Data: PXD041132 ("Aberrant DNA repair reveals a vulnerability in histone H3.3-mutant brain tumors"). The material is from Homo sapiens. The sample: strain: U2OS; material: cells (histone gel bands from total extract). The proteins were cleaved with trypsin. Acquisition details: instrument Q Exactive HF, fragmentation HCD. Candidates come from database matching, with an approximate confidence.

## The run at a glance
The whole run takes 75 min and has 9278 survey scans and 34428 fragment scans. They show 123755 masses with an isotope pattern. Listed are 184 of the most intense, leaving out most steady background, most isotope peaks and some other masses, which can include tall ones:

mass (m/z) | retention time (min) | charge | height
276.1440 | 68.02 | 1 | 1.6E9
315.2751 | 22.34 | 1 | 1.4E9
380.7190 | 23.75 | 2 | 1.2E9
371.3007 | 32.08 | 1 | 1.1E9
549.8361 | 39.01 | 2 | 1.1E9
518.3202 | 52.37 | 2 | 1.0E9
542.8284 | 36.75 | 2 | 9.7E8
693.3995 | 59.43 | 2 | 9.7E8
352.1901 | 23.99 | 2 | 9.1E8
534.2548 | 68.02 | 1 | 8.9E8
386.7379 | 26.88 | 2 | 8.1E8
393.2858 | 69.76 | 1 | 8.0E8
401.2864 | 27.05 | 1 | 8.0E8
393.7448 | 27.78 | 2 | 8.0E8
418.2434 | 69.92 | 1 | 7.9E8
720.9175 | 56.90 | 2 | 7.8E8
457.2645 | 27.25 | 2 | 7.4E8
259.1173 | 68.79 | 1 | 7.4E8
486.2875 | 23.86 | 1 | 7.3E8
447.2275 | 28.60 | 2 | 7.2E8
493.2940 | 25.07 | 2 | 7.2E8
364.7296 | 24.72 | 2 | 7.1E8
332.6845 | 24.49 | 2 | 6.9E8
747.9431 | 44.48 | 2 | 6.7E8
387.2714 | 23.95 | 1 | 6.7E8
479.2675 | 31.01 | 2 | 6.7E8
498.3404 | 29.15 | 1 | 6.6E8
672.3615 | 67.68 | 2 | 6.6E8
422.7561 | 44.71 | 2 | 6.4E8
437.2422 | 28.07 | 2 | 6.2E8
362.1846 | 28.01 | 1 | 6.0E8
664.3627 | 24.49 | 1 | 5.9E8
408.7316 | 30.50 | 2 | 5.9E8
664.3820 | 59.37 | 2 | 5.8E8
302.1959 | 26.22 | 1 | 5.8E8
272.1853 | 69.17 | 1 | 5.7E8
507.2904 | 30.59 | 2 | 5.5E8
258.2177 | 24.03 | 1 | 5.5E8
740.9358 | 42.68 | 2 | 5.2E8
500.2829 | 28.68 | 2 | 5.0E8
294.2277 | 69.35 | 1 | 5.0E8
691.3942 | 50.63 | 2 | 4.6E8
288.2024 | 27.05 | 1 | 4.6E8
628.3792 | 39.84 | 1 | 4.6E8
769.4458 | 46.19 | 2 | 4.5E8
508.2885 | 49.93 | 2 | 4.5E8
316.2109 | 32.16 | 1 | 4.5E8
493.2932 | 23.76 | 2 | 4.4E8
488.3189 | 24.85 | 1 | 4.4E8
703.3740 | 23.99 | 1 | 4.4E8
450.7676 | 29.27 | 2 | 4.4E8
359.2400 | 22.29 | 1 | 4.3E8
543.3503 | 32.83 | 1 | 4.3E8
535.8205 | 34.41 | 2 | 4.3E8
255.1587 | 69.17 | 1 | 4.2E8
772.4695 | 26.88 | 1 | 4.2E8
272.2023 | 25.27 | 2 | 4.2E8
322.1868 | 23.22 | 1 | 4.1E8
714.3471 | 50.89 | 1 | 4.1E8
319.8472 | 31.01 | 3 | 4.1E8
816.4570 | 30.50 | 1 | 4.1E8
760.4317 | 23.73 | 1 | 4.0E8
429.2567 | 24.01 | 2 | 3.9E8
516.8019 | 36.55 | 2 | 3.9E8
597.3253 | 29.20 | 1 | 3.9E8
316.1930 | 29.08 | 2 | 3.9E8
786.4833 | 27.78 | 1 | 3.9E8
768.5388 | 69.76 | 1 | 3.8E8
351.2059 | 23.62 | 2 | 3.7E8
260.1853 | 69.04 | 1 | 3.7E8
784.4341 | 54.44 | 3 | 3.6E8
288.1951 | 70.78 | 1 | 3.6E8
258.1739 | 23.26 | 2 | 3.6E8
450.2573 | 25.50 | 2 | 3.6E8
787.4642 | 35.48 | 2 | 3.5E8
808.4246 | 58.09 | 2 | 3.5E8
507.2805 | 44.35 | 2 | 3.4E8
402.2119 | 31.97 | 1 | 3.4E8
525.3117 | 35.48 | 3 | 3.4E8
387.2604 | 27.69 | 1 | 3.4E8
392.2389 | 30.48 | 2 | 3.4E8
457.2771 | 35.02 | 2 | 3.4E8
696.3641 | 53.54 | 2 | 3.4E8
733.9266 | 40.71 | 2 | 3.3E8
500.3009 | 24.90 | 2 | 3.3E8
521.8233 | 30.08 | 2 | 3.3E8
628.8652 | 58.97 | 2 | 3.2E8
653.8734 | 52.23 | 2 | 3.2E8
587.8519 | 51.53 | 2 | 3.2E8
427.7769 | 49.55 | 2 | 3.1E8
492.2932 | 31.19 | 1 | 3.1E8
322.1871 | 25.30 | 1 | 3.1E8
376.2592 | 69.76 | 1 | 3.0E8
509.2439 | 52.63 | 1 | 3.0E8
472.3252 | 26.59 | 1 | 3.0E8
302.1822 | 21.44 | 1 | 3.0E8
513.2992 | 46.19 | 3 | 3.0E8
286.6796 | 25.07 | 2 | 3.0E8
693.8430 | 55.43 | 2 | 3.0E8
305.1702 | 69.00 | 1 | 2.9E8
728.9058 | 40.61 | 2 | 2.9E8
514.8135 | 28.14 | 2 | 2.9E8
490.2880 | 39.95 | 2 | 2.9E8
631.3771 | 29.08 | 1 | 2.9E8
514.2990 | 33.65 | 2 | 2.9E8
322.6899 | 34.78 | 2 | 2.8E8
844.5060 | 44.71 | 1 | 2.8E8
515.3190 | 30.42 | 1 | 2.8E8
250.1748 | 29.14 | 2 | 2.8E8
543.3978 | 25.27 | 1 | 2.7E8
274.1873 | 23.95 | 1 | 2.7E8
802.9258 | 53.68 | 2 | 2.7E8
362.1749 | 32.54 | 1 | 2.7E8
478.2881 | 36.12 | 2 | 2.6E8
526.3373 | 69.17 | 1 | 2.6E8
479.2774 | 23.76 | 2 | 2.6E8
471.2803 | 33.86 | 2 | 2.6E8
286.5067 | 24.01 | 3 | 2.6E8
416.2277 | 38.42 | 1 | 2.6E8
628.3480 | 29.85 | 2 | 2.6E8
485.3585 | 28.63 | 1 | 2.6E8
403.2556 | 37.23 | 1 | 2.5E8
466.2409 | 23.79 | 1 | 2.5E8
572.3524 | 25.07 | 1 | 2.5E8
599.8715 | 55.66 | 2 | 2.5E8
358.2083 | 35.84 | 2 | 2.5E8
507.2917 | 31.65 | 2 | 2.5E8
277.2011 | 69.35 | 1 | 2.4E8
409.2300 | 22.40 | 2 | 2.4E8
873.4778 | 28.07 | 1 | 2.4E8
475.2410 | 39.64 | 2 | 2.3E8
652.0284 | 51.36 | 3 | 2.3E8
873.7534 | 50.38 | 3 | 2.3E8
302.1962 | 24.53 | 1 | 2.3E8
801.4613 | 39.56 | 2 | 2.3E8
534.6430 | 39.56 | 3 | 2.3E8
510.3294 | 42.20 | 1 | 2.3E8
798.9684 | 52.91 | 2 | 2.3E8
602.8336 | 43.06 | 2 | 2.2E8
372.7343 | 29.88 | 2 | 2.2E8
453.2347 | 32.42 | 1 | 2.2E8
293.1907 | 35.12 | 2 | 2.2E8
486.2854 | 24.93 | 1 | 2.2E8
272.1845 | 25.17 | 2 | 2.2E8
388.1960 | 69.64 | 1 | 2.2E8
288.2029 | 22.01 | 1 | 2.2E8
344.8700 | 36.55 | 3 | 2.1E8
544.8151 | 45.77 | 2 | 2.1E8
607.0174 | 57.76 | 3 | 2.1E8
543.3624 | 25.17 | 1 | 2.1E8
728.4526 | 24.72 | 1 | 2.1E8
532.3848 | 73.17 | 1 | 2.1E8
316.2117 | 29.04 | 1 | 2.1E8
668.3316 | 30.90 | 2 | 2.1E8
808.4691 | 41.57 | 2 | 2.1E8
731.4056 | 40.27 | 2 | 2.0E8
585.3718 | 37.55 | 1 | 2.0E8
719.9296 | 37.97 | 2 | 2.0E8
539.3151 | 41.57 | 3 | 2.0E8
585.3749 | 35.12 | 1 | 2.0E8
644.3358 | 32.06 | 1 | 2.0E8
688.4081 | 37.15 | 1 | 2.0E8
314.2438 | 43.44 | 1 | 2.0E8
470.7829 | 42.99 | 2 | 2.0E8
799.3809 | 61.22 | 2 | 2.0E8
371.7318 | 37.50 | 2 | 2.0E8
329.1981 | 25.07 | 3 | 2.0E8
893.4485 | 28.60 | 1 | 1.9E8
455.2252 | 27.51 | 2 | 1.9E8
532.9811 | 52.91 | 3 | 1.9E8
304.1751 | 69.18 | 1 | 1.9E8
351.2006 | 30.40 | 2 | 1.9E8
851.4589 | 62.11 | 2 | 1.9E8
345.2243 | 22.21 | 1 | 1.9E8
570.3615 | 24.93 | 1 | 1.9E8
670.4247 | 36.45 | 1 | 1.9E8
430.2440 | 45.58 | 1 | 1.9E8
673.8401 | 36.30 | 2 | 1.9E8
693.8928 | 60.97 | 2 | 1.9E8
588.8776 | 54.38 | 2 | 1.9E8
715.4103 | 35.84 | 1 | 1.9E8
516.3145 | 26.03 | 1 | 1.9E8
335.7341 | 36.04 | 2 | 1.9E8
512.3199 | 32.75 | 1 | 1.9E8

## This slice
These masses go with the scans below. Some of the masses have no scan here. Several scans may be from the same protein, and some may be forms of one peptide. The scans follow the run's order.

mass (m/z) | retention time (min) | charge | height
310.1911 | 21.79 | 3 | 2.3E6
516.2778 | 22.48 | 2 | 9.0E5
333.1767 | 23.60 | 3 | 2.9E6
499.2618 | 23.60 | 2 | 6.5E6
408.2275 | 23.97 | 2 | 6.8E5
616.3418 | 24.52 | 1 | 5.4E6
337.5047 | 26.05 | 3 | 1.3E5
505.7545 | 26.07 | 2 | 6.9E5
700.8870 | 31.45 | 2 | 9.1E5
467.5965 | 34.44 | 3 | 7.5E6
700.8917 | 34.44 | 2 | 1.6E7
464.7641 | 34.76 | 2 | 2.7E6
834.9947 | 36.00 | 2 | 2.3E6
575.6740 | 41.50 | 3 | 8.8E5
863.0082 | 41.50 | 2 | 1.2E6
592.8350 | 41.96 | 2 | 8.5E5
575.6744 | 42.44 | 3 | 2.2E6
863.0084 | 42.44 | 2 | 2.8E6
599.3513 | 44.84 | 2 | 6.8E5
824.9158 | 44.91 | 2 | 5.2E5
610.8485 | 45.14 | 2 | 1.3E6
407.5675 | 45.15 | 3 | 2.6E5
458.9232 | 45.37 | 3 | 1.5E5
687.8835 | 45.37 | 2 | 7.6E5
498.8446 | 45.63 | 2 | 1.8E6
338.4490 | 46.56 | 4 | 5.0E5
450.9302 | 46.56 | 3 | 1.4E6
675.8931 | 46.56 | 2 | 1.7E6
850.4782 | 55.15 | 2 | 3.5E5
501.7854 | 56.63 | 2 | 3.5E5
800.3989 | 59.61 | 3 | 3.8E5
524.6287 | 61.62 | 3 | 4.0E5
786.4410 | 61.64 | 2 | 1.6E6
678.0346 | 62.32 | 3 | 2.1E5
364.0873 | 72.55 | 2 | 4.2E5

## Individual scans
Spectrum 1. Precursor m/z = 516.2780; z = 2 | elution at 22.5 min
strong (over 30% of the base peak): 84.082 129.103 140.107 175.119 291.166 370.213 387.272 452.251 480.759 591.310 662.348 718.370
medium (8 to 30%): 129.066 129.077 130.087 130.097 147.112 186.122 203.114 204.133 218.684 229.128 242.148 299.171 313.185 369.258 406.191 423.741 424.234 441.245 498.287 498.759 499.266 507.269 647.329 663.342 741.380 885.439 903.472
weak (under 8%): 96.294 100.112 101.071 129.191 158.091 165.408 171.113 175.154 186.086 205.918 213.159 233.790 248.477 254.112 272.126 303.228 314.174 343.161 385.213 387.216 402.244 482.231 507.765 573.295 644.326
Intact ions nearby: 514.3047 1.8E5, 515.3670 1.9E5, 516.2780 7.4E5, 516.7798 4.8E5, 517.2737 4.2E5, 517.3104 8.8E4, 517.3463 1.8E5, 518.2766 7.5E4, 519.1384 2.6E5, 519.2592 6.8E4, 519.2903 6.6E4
Shortlist: {"AGGK(+56.03)AGKDSGK": "90%"}
Protein: Histone H2A.Z (H2AZ1, P0C0S5) (or a close relative)
Peak annotations:
662.348,y7
480.759,y10(2+)
129.103,y1-18
84.082,immonium K-17
291.166,y3
591.310,y6
452.251,y9(2+)
370.213,b4
423.741,y8(2+)
741.380,b8
186.122,y2-18
147.112,y1
406.191,y4
204.133,y2
507.269,p-18(2+)
242.148,int. GK(+56.03)
129.066,b2
313.185,int. GK(+56.03)A
299.171,int. GGK(+56.03)
885.439,b10
903.472,y9
130.087,y1-17
441.245,b5
644.326,y7-18
507.765,p-17(2+)
186.086,b3
101.071,a2
573.295,y6-18
158.091,a3

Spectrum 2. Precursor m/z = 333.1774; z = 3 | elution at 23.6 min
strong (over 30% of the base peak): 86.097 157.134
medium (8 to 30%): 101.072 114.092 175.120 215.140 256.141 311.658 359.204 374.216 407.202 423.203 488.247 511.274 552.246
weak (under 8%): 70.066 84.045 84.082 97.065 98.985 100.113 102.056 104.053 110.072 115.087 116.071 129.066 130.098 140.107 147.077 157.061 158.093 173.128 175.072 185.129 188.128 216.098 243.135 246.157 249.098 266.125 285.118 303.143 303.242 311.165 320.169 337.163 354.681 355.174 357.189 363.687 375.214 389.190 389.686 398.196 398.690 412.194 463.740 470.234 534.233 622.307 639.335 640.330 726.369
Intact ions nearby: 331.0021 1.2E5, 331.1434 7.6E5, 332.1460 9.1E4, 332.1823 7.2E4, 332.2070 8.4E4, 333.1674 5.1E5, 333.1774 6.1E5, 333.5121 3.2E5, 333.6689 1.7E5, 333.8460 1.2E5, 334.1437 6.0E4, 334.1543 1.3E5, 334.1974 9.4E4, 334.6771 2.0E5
Shortlist: {"ALSSQHQAR": "99%"}
Protein: Endoplasmic reticulum chaperone BiP (HSPA5, P11021)
Peak annotations:
86.097,immonium L/I
157.134,a2
407.202,y7(2+)
511.274,y4
374.216,y3
175.120,y1
101.072,immonium Q
311.658,y5-17(2+)
256.141,y4(2+)
363.687,y6(2+)
110.072,immonium H
185.129,b2
246.157,y2
639.335,y5
147.077,int. SS-28
84.045,immonium Q-17
337.163,int. HQA
398.196,y7-18(2+)
158.093,y1-17
175.072,int. SS
622.307,y5-17
726.369,y6
398.690,y7-17(2+)
320.169,y5(2+)
354.681,y6-18(2+)
216.098,int. SQ
357.189,y3-17
463.740,y8(2+)
157.061,int. SS-18
266.125,int. QH
355.174,y6-17(2+)

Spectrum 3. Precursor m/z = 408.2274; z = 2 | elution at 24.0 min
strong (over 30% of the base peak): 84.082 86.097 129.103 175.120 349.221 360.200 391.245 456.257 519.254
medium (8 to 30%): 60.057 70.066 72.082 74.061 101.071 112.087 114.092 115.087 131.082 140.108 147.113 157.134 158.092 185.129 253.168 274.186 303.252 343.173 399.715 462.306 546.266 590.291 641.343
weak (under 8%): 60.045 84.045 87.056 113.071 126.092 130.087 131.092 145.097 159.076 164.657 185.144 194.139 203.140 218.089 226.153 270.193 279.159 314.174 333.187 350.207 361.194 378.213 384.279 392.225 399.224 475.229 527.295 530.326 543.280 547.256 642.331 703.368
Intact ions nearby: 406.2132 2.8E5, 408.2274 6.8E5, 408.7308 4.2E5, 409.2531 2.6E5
Shortlist: {"LRADANR": "95%"}
Protein: Cyclin-H (CCNH, P51946)
Peak annotations:
86.097,immonium L/I
175.120,y1
360.200,y3
456.257,b4
399.715,p-17(2+)
546.266,y5
253.168,b2-17
112.087,immonium R-17
158.092,y1-17
343.173,y3-17
641.343,b6
270.193,b2
527.295,b5
399.224,p-18(2+)
87.056,immonium N
475.229,y4

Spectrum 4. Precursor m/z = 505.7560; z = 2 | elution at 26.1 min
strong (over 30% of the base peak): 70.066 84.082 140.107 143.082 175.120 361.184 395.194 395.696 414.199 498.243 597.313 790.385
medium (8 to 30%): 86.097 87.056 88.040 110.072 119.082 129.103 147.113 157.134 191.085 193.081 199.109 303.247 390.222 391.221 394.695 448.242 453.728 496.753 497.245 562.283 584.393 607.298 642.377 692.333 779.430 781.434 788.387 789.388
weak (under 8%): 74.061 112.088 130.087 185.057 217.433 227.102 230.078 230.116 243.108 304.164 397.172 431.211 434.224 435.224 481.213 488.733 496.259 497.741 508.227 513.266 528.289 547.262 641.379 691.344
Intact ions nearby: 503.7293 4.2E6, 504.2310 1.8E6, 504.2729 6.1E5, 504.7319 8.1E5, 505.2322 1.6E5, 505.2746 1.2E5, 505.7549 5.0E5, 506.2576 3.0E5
Shortlist: {"DNK(+56.03)VHGER": "90%"}
Protein: Threonine--tRNA ligase 1, cytoplasmic (TARS1, P26639)
Peak annotations:
498.243,y4
414.199,b3
597.313,y5
361.184,y3
175.120,y1
781.434,y6
110.072,immonium H
391.221,y6(2+)
497.245,p-17(2+)
448.242,y7(2+)
87.056,immonium N
496.753,p-18(2+)
88.040,a1
397.172,b3-17
230.078,b2
513.266,b4
112.088,immonium R-17
481.213,y4-17
304.164,y2

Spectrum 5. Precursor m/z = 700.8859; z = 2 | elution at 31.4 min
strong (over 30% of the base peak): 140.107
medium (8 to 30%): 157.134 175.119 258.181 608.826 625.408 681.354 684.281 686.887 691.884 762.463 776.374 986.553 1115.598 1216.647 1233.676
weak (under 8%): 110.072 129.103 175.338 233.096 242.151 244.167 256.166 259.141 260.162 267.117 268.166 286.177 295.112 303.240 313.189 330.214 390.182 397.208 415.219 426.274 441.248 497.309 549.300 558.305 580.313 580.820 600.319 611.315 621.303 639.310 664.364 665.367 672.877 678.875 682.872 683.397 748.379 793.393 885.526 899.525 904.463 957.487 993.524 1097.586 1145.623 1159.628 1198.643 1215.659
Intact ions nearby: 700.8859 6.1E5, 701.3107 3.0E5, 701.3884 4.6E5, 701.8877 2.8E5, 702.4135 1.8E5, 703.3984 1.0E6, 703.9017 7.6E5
Shortlist: {"K(+56.03)AIQKGNMEVAR": "40%"}
Protein: Charged multivesicular body protein 1b (CHMP1B, Q7LBR1), if the peptide is right
Peak annotations:
691.884,p-18(2+)
1216.647,y11
175.119,y1
776.374,y7
608.826,y11(2+)
157.134,a1
625.408,b5
497.309,b4
256.166,b2
313.189,int. AIQ
1198.643,y11-18
1145.623,y10
904.463,y8
600.319,y11-17(2+)

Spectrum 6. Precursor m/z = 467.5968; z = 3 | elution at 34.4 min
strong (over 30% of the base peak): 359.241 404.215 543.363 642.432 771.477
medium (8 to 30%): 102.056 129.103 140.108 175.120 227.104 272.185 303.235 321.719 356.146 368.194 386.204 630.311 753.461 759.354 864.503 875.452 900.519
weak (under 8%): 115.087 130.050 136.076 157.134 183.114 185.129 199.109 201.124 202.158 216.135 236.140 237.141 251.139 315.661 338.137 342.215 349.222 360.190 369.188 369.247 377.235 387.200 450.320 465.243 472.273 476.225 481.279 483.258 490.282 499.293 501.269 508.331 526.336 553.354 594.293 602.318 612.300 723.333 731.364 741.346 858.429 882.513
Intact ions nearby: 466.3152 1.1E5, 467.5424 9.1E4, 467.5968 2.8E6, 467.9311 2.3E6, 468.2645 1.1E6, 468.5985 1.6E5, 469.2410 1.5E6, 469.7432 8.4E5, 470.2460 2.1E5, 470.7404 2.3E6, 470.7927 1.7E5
Shortlist: {"SVASREEVAIK(+56.03)R": "90%"}
Protein: Histidine--tRNA ligase, mitochondrial (HARS2, P49590)
Peak annotations:
543.363,y4
642.432,y5
359.241,y2
771.477,y6
102.056,immonium E
759.354,b7
630.311,b6
175.120,y1
753.461,y6-18
272.185,y4(2+)
321.719,y5(2+)
900.519,y7
741.346,b7-18
342.215,y2-17
882.513,y7-18
501.269,b5
858.429,b8
526.336,y4-17
612.300,b6-18
315.661,b6(2+)
377.235,y6-18(2+)
157.134,int. AI-28
251.139,b5(2+)
369.247,int. AIK(+56.03)
185.129,int. AI
465.243,b9(2+)

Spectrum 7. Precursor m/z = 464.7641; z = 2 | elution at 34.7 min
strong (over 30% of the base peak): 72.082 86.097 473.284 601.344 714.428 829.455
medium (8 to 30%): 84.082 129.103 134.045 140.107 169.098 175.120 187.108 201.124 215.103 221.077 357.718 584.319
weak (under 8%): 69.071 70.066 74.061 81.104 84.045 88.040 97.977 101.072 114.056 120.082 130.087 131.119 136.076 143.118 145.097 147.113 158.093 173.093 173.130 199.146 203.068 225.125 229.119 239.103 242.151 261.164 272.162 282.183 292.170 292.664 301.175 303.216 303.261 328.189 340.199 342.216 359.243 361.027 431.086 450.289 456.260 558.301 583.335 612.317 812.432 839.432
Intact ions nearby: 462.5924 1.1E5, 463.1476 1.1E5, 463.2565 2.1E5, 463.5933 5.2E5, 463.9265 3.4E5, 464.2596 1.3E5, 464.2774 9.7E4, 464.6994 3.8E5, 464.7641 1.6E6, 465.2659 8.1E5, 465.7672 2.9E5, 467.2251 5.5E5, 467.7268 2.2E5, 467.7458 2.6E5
Shortlist: {"VDIQNK(+56.03)R": "90%"}
Protein: Transcriptional activator protein Pur-alpha (PURA, Q00577)
Peak annotations:
72.082,immonium V
86.097,immonium L/I
601.344,y4
473.284,y3
714.428,y5
829.455,y6
215.103,b2
187.108,a2
175.120,y1
201.124,int. DI-28
584.319,y4-17
357.718,y5(2+)
101.072,immonium Q
359.243,y2
242.151,int. IQ
84.045,immonium Q-17
456.260,y3-17
88.040,immonium D
583.335,y4-18
812.432,y6-17
158.093,y1-17
292.664,y4-17(2+)
229.119,int. DI
342.216,y2-17
301.175,y4(2+)
328.189,b3

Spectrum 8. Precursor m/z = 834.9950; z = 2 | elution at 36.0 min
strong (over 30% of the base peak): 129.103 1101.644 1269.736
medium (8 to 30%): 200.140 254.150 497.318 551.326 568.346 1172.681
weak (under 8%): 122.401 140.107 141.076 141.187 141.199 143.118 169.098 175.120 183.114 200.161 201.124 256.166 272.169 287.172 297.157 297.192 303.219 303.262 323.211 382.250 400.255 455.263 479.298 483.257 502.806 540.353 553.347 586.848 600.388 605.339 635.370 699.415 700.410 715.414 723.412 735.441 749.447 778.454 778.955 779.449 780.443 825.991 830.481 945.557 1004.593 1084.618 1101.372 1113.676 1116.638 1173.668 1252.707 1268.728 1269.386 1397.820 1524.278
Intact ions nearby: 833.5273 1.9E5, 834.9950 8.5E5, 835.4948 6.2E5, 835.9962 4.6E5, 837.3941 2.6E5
Shortlist: unidentified

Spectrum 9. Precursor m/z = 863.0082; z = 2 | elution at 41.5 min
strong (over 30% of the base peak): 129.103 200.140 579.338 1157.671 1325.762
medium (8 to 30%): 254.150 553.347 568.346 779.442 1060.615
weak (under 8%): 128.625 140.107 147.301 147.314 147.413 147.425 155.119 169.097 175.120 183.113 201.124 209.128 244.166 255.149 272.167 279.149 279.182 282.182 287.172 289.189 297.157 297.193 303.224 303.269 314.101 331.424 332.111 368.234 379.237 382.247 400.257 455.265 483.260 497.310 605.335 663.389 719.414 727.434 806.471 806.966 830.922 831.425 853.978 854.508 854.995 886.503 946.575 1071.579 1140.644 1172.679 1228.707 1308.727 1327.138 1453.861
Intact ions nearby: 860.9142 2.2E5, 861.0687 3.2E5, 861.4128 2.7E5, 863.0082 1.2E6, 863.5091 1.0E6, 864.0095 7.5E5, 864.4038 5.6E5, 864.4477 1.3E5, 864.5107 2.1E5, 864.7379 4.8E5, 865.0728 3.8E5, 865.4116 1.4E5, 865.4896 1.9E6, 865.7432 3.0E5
Shortlist: {"LSAKPAPPK(+56.03)PEPK(+56.03)PR": "90%"}
Protein: High mobility group nucleosome-binding domain-containing protein 3 (HMGN3, Q15651)
Peak annotations:
1325.762,y11
1157.671,y9
579.338,y9(2+)
200.140,int. AK
553.347,y4
568.346,b6
779.442,y6
254.150,b3-18
1060.615,y8
1228.707,y10
287.172,int. SAK
183.113,b2-18
400.257,b4
497.310,b5
663.389,y11(2+)
175.120,y1
379.237,int. PPK(+56.03)
946.575,b9
169.097,int. PA
201.124,b2
297.193,int. AKP
1140.644,y9-17
1172.679,b11
605.335,int. PPK(+56.03)PE
806.966,y14(2+) 13C
244.166,a3
1308.727,y11-17
282.182,int. PK(+56.03)
255.149,y2-17
382.247,b4-18
806.471,y14(2+)

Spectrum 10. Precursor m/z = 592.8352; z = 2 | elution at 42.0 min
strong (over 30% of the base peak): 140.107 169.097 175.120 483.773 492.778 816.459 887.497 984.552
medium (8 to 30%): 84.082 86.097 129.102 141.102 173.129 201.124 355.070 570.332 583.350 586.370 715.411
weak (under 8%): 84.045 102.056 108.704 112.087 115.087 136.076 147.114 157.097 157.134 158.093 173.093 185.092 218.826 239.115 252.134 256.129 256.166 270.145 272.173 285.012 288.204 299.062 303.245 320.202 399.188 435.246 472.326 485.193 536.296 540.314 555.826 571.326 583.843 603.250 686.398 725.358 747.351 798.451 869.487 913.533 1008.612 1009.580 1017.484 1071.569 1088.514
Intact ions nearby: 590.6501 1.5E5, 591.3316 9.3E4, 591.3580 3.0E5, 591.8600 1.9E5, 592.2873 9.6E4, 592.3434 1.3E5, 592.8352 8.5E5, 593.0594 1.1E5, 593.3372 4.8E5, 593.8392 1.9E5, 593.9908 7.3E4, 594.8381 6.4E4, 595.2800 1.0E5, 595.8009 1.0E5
Shortlist: {"LSPATENK(+56.03)LR": "90%"}
Protein: Nuclear pore complex protein Nup93 (NUP93, Q8N1F7)
Peak annotations:
492.778,y8(2+)
816.459,y6
483.773,y8-18(2+)
887.497,y7
169.097,int. PA
984.552,y8
175.120,y1
141.102,int. PA-28
86.097,immonium L/I
715.411,y5
586.370,y4
173.129,a2
201.124,b2
270.145,int. PAT
288.204,y2
536.296,y9(2+)
869.487,y7-18
102.056,immonium E
435.246,y7-18(2+)
112.087,immonium R-17
84.045,immonium E-18
472.326,y3
158.093,y1-17
185.092,int. SP
173.093,int. AT
399.188,int. PATE
256.129,int. SPA
157.097,int. SP-28
798.451,y6-18
252.134,int. PAT-18

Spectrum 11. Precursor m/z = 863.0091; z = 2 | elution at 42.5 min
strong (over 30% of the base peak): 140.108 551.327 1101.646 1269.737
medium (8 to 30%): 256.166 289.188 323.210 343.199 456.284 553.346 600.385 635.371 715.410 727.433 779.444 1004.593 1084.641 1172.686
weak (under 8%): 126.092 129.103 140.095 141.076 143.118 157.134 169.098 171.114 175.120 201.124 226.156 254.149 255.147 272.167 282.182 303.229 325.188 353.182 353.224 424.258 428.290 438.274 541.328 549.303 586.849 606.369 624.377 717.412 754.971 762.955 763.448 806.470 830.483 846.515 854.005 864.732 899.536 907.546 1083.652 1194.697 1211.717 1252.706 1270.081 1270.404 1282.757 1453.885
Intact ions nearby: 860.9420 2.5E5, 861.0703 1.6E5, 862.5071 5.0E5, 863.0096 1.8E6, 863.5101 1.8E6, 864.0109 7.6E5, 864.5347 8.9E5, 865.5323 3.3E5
The same precursor as scan 9. A modification may sit on another residue here, which would move the fragments between the two sites. Recurring here: that scan's b2, b11, y1, y4, y6 and y14(2+).
Shortlist: {"LSAK(+56.03)PAPPKPEPK(+56.03)PR": "90%"}
Protein: High mobility group nucleosome-binding domain-containing protein 3 (HMGN3, Q15651)
Peak annotations:
1269.737,b12
1101.646,y9
551.327,y9(2+)
553.346,y4
779.444,y6
456.284,b4
635.371,b12(2+)
1004.593,y8
343.199,int. SAK(+56.03)
1172.686,b11
323.210,int. PPK
256.166,int. AK(+56.03)
727.433,b13(2+)
1084.641,y9-17
624.377,b6
175.120,y1
254.149,b3-18
272.167,y2
1083.652,y9-18
806.470,y14(2+)
201.124,b2
762.955,y13(2+)
226.156,int. PK
282.182,int. K(+56.03)P
424.258,int. AK(+56.03)PA
549.303,int. PPKPE
907.546,y7
255.147,y2-17
438.274,b4-18
325.188,int. SAK(+56.03)-18
606.369,b6-18
169.098,int. PA
428.290,a4
854.005,p-18(2+)
1453.885,y12
1252.706,b12-17
586.849,b11(2+)

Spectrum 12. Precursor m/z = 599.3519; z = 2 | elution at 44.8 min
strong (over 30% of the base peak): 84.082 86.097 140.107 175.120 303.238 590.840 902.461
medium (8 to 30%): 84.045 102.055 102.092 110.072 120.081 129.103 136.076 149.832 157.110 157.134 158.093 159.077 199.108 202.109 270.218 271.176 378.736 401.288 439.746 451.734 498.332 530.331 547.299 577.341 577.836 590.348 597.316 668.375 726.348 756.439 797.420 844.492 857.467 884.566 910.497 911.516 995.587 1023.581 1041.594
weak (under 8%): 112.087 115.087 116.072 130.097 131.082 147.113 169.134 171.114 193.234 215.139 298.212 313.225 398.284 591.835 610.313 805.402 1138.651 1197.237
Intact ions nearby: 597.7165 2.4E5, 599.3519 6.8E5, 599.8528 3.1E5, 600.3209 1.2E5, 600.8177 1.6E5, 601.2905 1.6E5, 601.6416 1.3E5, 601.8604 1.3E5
Shortlist: {"RK(+56.03)TPEELLR": "90%"}
Protein: Charged multivesicular body protein 2a (CHMP2A, O43633)
Peak annotations:
590.840,p-17(2+)
175.120,y1
86.097,immonium L/I
797.420,b6
910.497,b7
1023.581,b8
668.375,b5
271.176,y2-17
756.439,y6
401.288,y3
590.348,p-18(2+)
995.587,a8
857.467,y7
84.045,immonium E-18
157.110,y1-18
158.093,y1-17
102.055,immonium E
1041.594,y8
530.331,y4
112.087,immonium R-17

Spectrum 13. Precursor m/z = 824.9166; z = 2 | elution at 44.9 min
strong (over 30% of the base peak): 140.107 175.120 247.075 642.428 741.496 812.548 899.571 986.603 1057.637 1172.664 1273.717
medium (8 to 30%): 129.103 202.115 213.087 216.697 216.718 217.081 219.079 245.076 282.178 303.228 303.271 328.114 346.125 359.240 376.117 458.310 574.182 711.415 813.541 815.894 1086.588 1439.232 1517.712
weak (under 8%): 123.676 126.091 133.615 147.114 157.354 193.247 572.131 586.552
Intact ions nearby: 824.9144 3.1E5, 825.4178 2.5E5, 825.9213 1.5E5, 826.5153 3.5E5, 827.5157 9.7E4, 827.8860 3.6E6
Shortlist: {"MDETDASSAVK(+56.03)VK(+56.03)R": "90%"}
Protein: TAR DNA-binding protein 43 (TARDBP, Q13148)
Peak annotations:
986.603,y8
899.571,y7
1172.664,y10
1057.637,y9
642.428,y4
247.075,b2
741.496,y5
175.120,y1
812.548,y6
1273.717,y11
359.240,y2
376.117,b3
245.076,int. DE
458.310,y3
328.114,int. DET-18
219.079,a2
346.125,int. DET
217.081,int. TD
815.894,p-18(2+)
574.182,b5-18

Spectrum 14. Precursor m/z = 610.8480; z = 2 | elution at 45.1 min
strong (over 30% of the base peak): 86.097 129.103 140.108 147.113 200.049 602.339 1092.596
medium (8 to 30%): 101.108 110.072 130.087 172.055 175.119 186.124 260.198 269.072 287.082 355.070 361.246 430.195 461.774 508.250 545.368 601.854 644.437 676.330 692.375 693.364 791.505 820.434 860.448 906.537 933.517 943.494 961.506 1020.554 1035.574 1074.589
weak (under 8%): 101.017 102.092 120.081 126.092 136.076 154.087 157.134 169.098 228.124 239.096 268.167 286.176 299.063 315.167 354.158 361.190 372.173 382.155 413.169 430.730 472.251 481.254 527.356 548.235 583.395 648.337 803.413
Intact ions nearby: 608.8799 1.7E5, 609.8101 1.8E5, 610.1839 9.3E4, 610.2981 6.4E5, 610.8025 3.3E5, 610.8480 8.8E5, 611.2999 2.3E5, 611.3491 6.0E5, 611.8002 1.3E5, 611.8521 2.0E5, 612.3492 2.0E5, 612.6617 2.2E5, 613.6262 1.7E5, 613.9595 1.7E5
Shortlist: {"KGEDFVK(+56.03)TLK": "90%"}
Protein: Malate dehydrogenase, mitochondrial (MDH2, P40926)
Peak annotations:
129.103,y1-18
1092.596,y9
147.113,y1
602.339,p-17(2+)
86.097,immonium L/I
545.368,y4
791.505,y6
130.087,y1-17
361.246,y3
676.330,b6
260.198,y2
961.506,b8
906.537,y7
1035.574,y8
1074.589,b9
430.195,b4
644.437,y5
860.448,b7
186.124,b2
101.108,a1
943.494,b8-18
481.254,b8(2+)
169.098,b2-17
315.167,b3
268.167,int. K(+56.03)T-18
120.081,immonium F
430.730,b7(2+)
472.251,b8-18(2+)
286.176,int. K(+56.03)T
413.169,b4-17
648.337,a6
527.356,y4-18

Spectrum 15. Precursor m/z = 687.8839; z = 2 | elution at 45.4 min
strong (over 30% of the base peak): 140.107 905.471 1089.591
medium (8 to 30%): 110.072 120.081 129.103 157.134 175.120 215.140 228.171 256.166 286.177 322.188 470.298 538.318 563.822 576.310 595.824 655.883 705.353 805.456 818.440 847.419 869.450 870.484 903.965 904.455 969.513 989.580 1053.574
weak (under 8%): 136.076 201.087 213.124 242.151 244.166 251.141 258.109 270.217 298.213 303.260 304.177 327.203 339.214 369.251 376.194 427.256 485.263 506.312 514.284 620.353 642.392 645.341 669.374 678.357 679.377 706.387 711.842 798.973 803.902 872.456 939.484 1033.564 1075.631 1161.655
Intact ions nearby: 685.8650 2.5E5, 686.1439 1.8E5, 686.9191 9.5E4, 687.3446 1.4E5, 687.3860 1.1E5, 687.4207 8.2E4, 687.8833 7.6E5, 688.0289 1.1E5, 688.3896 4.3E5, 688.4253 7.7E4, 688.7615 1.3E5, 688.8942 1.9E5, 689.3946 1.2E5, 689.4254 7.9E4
Shortlist: {"TK(+56.03)K(+56.03)SLESINSR": "90%"}
Protein: Large ribosomal subunit protein eL30 (RPL30, P62888)
Peak annotations:
1089.591,y9
905.471,y8
286.177,b2
175.120,y1
576.310,y5
705.353,y6
818.440,y7
470.298,b3
376.194,y3
679.377,p-17(2+)
514.284,int. K(+56.03)SLE

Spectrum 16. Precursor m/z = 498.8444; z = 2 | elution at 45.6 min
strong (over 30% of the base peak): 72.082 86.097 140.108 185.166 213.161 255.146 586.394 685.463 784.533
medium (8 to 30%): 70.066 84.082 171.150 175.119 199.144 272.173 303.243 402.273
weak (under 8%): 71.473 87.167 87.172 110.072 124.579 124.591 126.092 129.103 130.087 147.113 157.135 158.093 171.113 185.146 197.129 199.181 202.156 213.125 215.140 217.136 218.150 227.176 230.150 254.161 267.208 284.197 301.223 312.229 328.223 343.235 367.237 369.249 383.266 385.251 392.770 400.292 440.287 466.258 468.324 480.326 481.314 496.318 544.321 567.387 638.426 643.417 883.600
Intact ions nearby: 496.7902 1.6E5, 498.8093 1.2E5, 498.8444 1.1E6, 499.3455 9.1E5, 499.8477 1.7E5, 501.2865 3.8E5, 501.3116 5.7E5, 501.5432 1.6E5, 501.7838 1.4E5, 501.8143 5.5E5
Shortlist: {"LVVVK(+56.03)K(+56.03)AK": "90%"}
Protein: Splicing factor YJU2 (YJU2, Q9BW85)
Peak annotations:
185.166,a2
86.097,immonium L/I
784.533,y6
213.161,b2
72.082,immonium V
685.463,y5
586.394,y4
402.273,y3
171.150,int. VV-28
84.082,immonium K-17
199.144,int. VV
392.770,y6(2+)
312.229,b3
383.266,int. VVK(+56.03)
343.235,y5(2+)
883.600,y7
369.249,int. K(+56.03)K(+56.03)
284.197,int. VK(+56.03)
567.387,int. VVK(+56.03)K(+56.03)
147.113,y1
440.287,int. K(+56.03)K(+56.03)A
129.103,y1-18
218.150,y2
130.087,y1-17

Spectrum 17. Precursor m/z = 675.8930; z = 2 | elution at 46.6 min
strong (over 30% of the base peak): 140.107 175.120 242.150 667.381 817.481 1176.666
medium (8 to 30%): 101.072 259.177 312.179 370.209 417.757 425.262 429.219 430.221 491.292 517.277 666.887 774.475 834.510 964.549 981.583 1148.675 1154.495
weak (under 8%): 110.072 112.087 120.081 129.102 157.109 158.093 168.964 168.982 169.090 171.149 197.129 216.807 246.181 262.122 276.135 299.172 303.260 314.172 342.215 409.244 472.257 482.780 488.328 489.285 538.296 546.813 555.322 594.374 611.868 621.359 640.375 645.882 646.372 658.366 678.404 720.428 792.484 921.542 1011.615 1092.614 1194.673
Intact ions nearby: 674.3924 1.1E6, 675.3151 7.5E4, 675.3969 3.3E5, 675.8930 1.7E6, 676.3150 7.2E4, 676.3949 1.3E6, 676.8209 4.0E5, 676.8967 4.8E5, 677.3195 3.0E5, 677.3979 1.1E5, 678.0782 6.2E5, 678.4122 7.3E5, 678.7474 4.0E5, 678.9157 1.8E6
Shortlist: {"AGLQFPVGRIHR": "99%"}
Protein: Histone H2A.Z (H2AZ1, P0C0S5) (or a close relative)
Peak annotations:
175.120,y1
817.481,y7-17
1176.666,b11
242.150,b3
667.381,p-17(2+)
964.549,y8-17
834.510,y7
370.209,b4
101.072,a2
666.887,p-18(2+)
1148.675,a11
417.757,y7(2+)
491.292,y8(2+)
312.179,y2
981.583,y8
517.277,b5
425.262,y3
489.285,a5
112.087,immonium R-17
299.172,int. GLQ
409.244,y7-17(2+)
555.322,y9(2+)
621.359,y5-17
110.072,immonium H
276.135,int. QF
1092.614,y9-17
720.428,y6-17
120.081,immonium F
472.257,int. QFPV
611.868,y10(2+)
157.109,y1-18
640.375,y11(2+)
546.813,y9-17(2+)
342.215,a4
158.093,y1-17
197.129,int. PV
482.780,y8-17(2+)

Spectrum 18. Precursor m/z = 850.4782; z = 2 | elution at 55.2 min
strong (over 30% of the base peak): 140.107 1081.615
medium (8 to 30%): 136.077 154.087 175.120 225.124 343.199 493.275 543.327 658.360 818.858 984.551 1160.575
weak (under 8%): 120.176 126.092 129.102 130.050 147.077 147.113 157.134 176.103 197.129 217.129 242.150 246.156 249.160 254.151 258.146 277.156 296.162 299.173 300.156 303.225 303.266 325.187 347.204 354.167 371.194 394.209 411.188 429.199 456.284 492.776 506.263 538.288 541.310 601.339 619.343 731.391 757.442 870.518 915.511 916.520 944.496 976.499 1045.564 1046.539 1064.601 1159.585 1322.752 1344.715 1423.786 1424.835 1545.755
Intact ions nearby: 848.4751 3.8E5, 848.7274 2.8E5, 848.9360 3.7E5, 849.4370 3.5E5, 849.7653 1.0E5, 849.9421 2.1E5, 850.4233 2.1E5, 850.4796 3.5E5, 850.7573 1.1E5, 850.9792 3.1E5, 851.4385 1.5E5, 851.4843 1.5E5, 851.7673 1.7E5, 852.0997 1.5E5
Shortlist: {"LYTGK(+56.03)PNLVNGLQAR": "90%"}
Protein: Ergosterol biosynthetic protein 28 homolog (ERG28, Q9UKR5)
Peak annotations:
1081.615,y10
343.199,int. TGK(+56.03)
175.120,y1
658.360,y6
136.077,immonium Y
984.551,y9
249.160,a2
757.442,y7
1322.752,y12
246.156,y2
325.187,int. PNL
541.310,y10(2+)
1064.601,y10-17
619.343,b5
870.518,y8
1423.786,y13
492.776,y9(2+)
277.156,b2
506.263,int. YTGK(+56.03)
601.339,b5-18
299.173,int. GLQ

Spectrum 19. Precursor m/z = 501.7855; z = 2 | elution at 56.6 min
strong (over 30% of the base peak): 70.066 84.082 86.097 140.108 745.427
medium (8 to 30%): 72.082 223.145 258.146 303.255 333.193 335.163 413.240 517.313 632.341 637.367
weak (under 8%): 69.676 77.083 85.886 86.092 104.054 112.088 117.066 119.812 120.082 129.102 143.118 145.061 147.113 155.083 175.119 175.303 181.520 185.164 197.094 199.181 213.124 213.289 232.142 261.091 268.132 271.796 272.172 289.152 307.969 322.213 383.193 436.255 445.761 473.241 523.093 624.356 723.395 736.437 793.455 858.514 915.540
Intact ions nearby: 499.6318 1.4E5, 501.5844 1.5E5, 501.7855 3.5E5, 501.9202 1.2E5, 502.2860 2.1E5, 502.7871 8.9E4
Shortlist: {"SGLLDK(+56.03)WK": "90%"}
Protein: Signal peptidase complex subunit 2 (SPCS2, Q15005)
Peak annotations:
86.097,immonium L/I
745.427,y5
84.082,immonium K-17
632.341,y4
258.146,b3
333.193,y2
517.313,y3
413.240,int. LDK(+56.03)
117.066,a2
147.113,y1
145.061,b2
915.540,y7
858.514,y6
129.102,y1-18

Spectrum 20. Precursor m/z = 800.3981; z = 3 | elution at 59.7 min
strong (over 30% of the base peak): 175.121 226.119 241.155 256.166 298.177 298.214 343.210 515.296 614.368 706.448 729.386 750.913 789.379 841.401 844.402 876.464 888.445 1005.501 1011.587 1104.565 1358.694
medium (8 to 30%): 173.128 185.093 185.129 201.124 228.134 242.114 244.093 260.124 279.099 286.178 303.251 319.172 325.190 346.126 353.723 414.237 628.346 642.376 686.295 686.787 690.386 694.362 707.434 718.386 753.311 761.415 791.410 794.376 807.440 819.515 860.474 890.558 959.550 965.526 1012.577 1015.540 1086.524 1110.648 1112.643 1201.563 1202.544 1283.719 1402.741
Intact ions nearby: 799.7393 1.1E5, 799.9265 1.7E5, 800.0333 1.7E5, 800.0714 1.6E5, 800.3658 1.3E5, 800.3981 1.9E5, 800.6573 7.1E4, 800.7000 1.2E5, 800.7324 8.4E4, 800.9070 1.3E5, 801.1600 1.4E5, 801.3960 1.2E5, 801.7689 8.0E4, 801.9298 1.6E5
Shortlist: {"K(+56.03)TQPYDVYDQVEFDVPVGSR at M+1": "25%", "(+56.03)-KTQPYDVYDQVEFDVPVGSR at M+1": "15%"}
Protein: NADH dehydrogenase [ubiquinone] iron-sulfur protein 2, mitochondrial (NDUFS2, O75306), if the peptide is right
Peak annotations, taking the likeliest candidate:
515.296,y5
1005.501,y9
614.368,y6
175.121,y1
876.464,y8
729.386,y7
888.445,b7
1104.565,y10
789.379,b6
794.376,p-17(3+)
414.237,b3
286.178,b2
753.311,int. PYDVYD
319.172,y3

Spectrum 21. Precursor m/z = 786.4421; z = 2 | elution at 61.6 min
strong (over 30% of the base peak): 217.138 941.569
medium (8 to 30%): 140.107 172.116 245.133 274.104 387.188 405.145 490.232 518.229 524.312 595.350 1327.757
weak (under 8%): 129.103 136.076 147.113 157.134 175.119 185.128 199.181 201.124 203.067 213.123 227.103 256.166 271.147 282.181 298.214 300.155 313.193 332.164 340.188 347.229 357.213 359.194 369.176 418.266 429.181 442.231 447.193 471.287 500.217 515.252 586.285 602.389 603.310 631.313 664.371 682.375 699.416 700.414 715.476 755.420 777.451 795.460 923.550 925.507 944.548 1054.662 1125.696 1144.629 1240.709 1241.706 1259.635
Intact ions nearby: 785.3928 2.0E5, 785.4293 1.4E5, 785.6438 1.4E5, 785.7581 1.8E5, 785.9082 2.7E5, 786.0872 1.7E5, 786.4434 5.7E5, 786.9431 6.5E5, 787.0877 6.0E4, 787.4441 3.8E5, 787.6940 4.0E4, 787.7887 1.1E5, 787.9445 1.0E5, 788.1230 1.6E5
Shortlist: {"MISDAIPELK(+56.03)ASIK": "90%"}
Protein: Malate dehydrogenase, mitochondrial (MDH2, P40926)
Peak annotations:
941.569,y8
217.138,a2
274.104,int. SDA
518.229,b5
1327.757,y12
387.188,int. ISDA
245.133,b2
595.350,int. PELK(+56.03)A
524.312,int. PELK(+56.03)
490.232,a5
1054.662,y9
418.266,y4
602.389,y5
715.476,y6
682.375,int. PELK(+56.03)AS
471.287,y8(2+)
1125.696,y10
447.193,b4
332.164,b3
340.188,int. IPE
664.371,y12(2+)
157.134,int. AI-28
500.217,b5-18
429.181,b4-18
227.103,int. PE
923.550,y8-18
129.103,y1-18
203.067,int. SD
147.113,y1
347.229,y3
1241.706,y11 13C
201.124,int. IS
1240.709,y11
282.181,int. AIP
631.313,b6
300.155,int. DAI
256.166,int. K(+56.03)A
298.214,int. LK(+56.03)
185.128,int. AI

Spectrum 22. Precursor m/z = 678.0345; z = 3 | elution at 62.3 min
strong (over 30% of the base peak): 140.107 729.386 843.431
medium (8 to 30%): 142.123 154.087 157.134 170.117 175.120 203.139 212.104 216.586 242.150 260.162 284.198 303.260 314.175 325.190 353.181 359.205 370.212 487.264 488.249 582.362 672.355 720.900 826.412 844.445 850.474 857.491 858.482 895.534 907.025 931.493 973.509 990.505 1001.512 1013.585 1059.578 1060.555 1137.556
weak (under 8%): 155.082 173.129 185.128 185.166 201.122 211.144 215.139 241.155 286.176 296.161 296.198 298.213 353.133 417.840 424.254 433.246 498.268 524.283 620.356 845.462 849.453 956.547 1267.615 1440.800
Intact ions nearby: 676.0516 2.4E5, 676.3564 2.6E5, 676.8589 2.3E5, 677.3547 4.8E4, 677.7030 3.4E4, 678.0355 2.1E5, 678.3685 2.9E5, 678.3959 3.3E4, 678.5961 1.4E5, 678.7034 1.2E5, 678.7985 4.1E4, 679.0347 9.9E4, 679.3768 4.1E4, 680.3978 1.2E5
Shortlist: {"IQQLVK(+56.03)EFFNGK(+56.03)EPSR": "90%"}
Protein: Endoplasmic reticulum chaperone BiP (HSPA5, P11021)
Peak annotations:
843.431,y7
729.386,y6
359.205,y3
990.505,y8
242.150,b2
175.120,y1
488.249,y4
826.412,y7-17
1137.556,y9
370.212,b3
582.362,b5
895.534,b7
672.355,y5
353.181,b3-17

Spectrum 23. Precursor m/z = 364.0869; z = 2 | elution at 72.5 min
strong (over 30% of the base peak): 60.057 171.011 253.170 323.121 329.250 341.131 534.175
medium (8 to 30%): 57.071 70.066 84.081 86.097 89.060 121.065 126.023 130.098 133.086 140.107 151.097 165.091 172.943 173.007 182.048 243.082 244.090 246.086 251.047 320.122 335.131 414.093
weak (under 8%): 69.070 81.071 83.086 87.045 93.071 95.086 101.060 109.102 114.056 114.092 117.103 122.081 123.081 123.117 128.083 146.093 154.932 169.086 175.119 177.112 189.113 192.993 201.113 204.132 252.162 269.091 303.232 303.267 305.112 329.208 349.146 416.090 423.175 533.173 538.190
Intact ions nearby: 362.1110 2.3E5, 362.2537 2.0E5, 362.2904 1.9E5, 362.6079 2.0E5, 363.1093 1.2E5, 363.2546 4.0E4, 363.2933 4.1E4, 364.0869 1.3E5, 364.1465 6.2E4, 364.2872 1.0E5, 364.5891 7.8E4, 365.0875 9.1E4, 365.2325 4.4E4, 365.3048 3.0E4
Shortlist: unknown

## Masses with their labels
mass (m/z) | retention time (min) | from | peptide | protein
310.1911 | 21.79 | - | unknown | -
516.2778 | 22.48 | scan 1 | AGGK(+56.03)AGKDSGK | H2AZ1 (or a close relative)
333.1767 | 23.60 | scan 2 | ALSSQHQAR | HSPA5
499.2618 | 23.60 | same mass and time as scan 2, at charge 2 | ALSSQHQAR | HSPA5
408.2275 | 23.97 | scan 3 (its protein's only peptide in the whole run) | LRADANR | CCNH (rests on one peptide)
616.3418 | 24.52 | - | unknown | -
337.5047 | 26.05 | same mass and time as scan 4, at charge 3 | DNK(+56.03)VHGER | TARS1
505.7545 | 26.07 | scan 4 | DNK(+56.03)VHGER | TARS1
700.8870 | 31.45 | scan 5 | K(+56.03)AIQKGNMEVAR (only a guess) | CHMP1B, if the peptide is right
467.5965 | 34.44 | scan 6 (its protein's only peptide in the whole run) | SVASREEVAIK(+56.03)R | HARS2 (rests on one peptide)
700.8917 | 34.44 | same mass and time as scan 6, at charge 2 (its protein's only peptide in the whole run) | SVASREEVAIK(+56.03)R | HARS2 (rests on one peptide)
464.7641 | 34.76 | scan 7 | VDIQNK(+56.03)R | PURA
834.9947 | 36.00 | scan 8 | unknown | -
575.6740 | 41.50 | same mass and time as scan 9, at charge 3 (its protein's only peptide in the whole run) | LSAKPAPPK(+56.03)PEPK(+56.03)PR | HMGN3 (rests on one peptide)
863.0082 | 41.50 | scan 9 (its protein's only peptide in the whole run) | LSAKPAPPK(+56.03)PEPK(+56.03)PR | HMGN3 (rests on one peptide)
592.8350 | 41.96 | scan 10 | LSPATENK(+56.03)LR | NUP93
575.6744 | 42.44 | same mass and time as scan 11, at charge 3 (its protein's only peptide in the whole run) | LSAK(+56.03)PAPPKPEPK(+56.03)PR | HMGN3 (rests on one peptide)
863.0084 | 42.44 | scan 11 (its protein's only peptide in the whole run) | LSAK(+56.03)PAPPKPEPK(+56.03)PR | HMGN3 (rests on one peptide)
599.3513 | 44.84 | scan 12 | RK(+56.03)TPEELLR | CHMP2A
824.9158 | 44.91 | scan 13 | MDETDASSAVK(+56.03)VK(+56.03)R | TARDBP
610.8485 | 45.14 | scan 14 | KGEDFVK(+56.03)TLK | MDH2
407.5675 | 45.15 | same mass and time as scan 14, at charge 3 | KGEDFVK(+56.03)TLK | MDH2
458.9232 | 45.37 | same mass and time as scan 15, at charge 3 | TK(+56.03)K(+56.03)SLESINSR | RPL30
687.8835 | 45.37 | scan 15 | TK(+56.03)K(+56.03)SLESINSR | RPL30
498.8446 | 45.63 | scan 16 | LVVVK(+56.03)K(+56.03)AK | YJU2
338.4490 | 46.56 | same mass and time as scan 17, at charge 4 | AGLQFPVGRIHR | H2AZ1 (or a close relative)
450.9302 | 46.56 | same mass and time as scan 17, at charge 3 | AGLQFPVGRIHR | H2AZ1 (or a close relative)
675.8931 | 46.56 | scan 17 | AGLQFPVGRIHR | H2AZ1 (or a close relative)
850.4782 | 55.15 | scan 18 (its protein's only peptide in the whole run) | LYTGK(+56.03)PNLVNGLQAR | ERG28 (rests on one peptide)
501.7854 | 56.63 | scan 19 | SGLLDK(+56.03)WK | SPCS2
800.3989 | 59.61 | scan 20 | K(+56.03)TQPYDVYDQVEFDVPVGSR at M+1 (only a guess) | NDUFS2, if the peptide is right
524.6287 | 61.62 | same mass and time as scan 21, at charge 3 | MISDAIPELK(+56.03)ASIK | MDH2
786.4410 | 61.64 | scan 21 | MISDAIPELK(+56.03)ASIK | MDH2
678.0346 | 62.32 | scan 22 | IQQLVK(+56.03)EFFNGK(+56.03)EPSR | HSPA5
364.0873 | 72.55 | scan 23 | unknown | -

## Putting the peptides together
- Scans 1 and 17: 2 peptides of Histone H2A.Z (H2AZ1, P0C0S5). These scans cover residues 2-12 and 24-35 of its 128 residues. Each could also come from a close relative.
- Scans 2 and 22: 2 peptides of Endoplasmic reticulum chaperone BiP (HSPA5, P11021). These scans cover residues 298-306 and 371-386 of its 654 residues.
- Scans 14 and 21: 2 peptides of Malate dehydrogenase, mitochondrial (MDH2, P40926). These scans cover residues 315-338 of its 338 residues.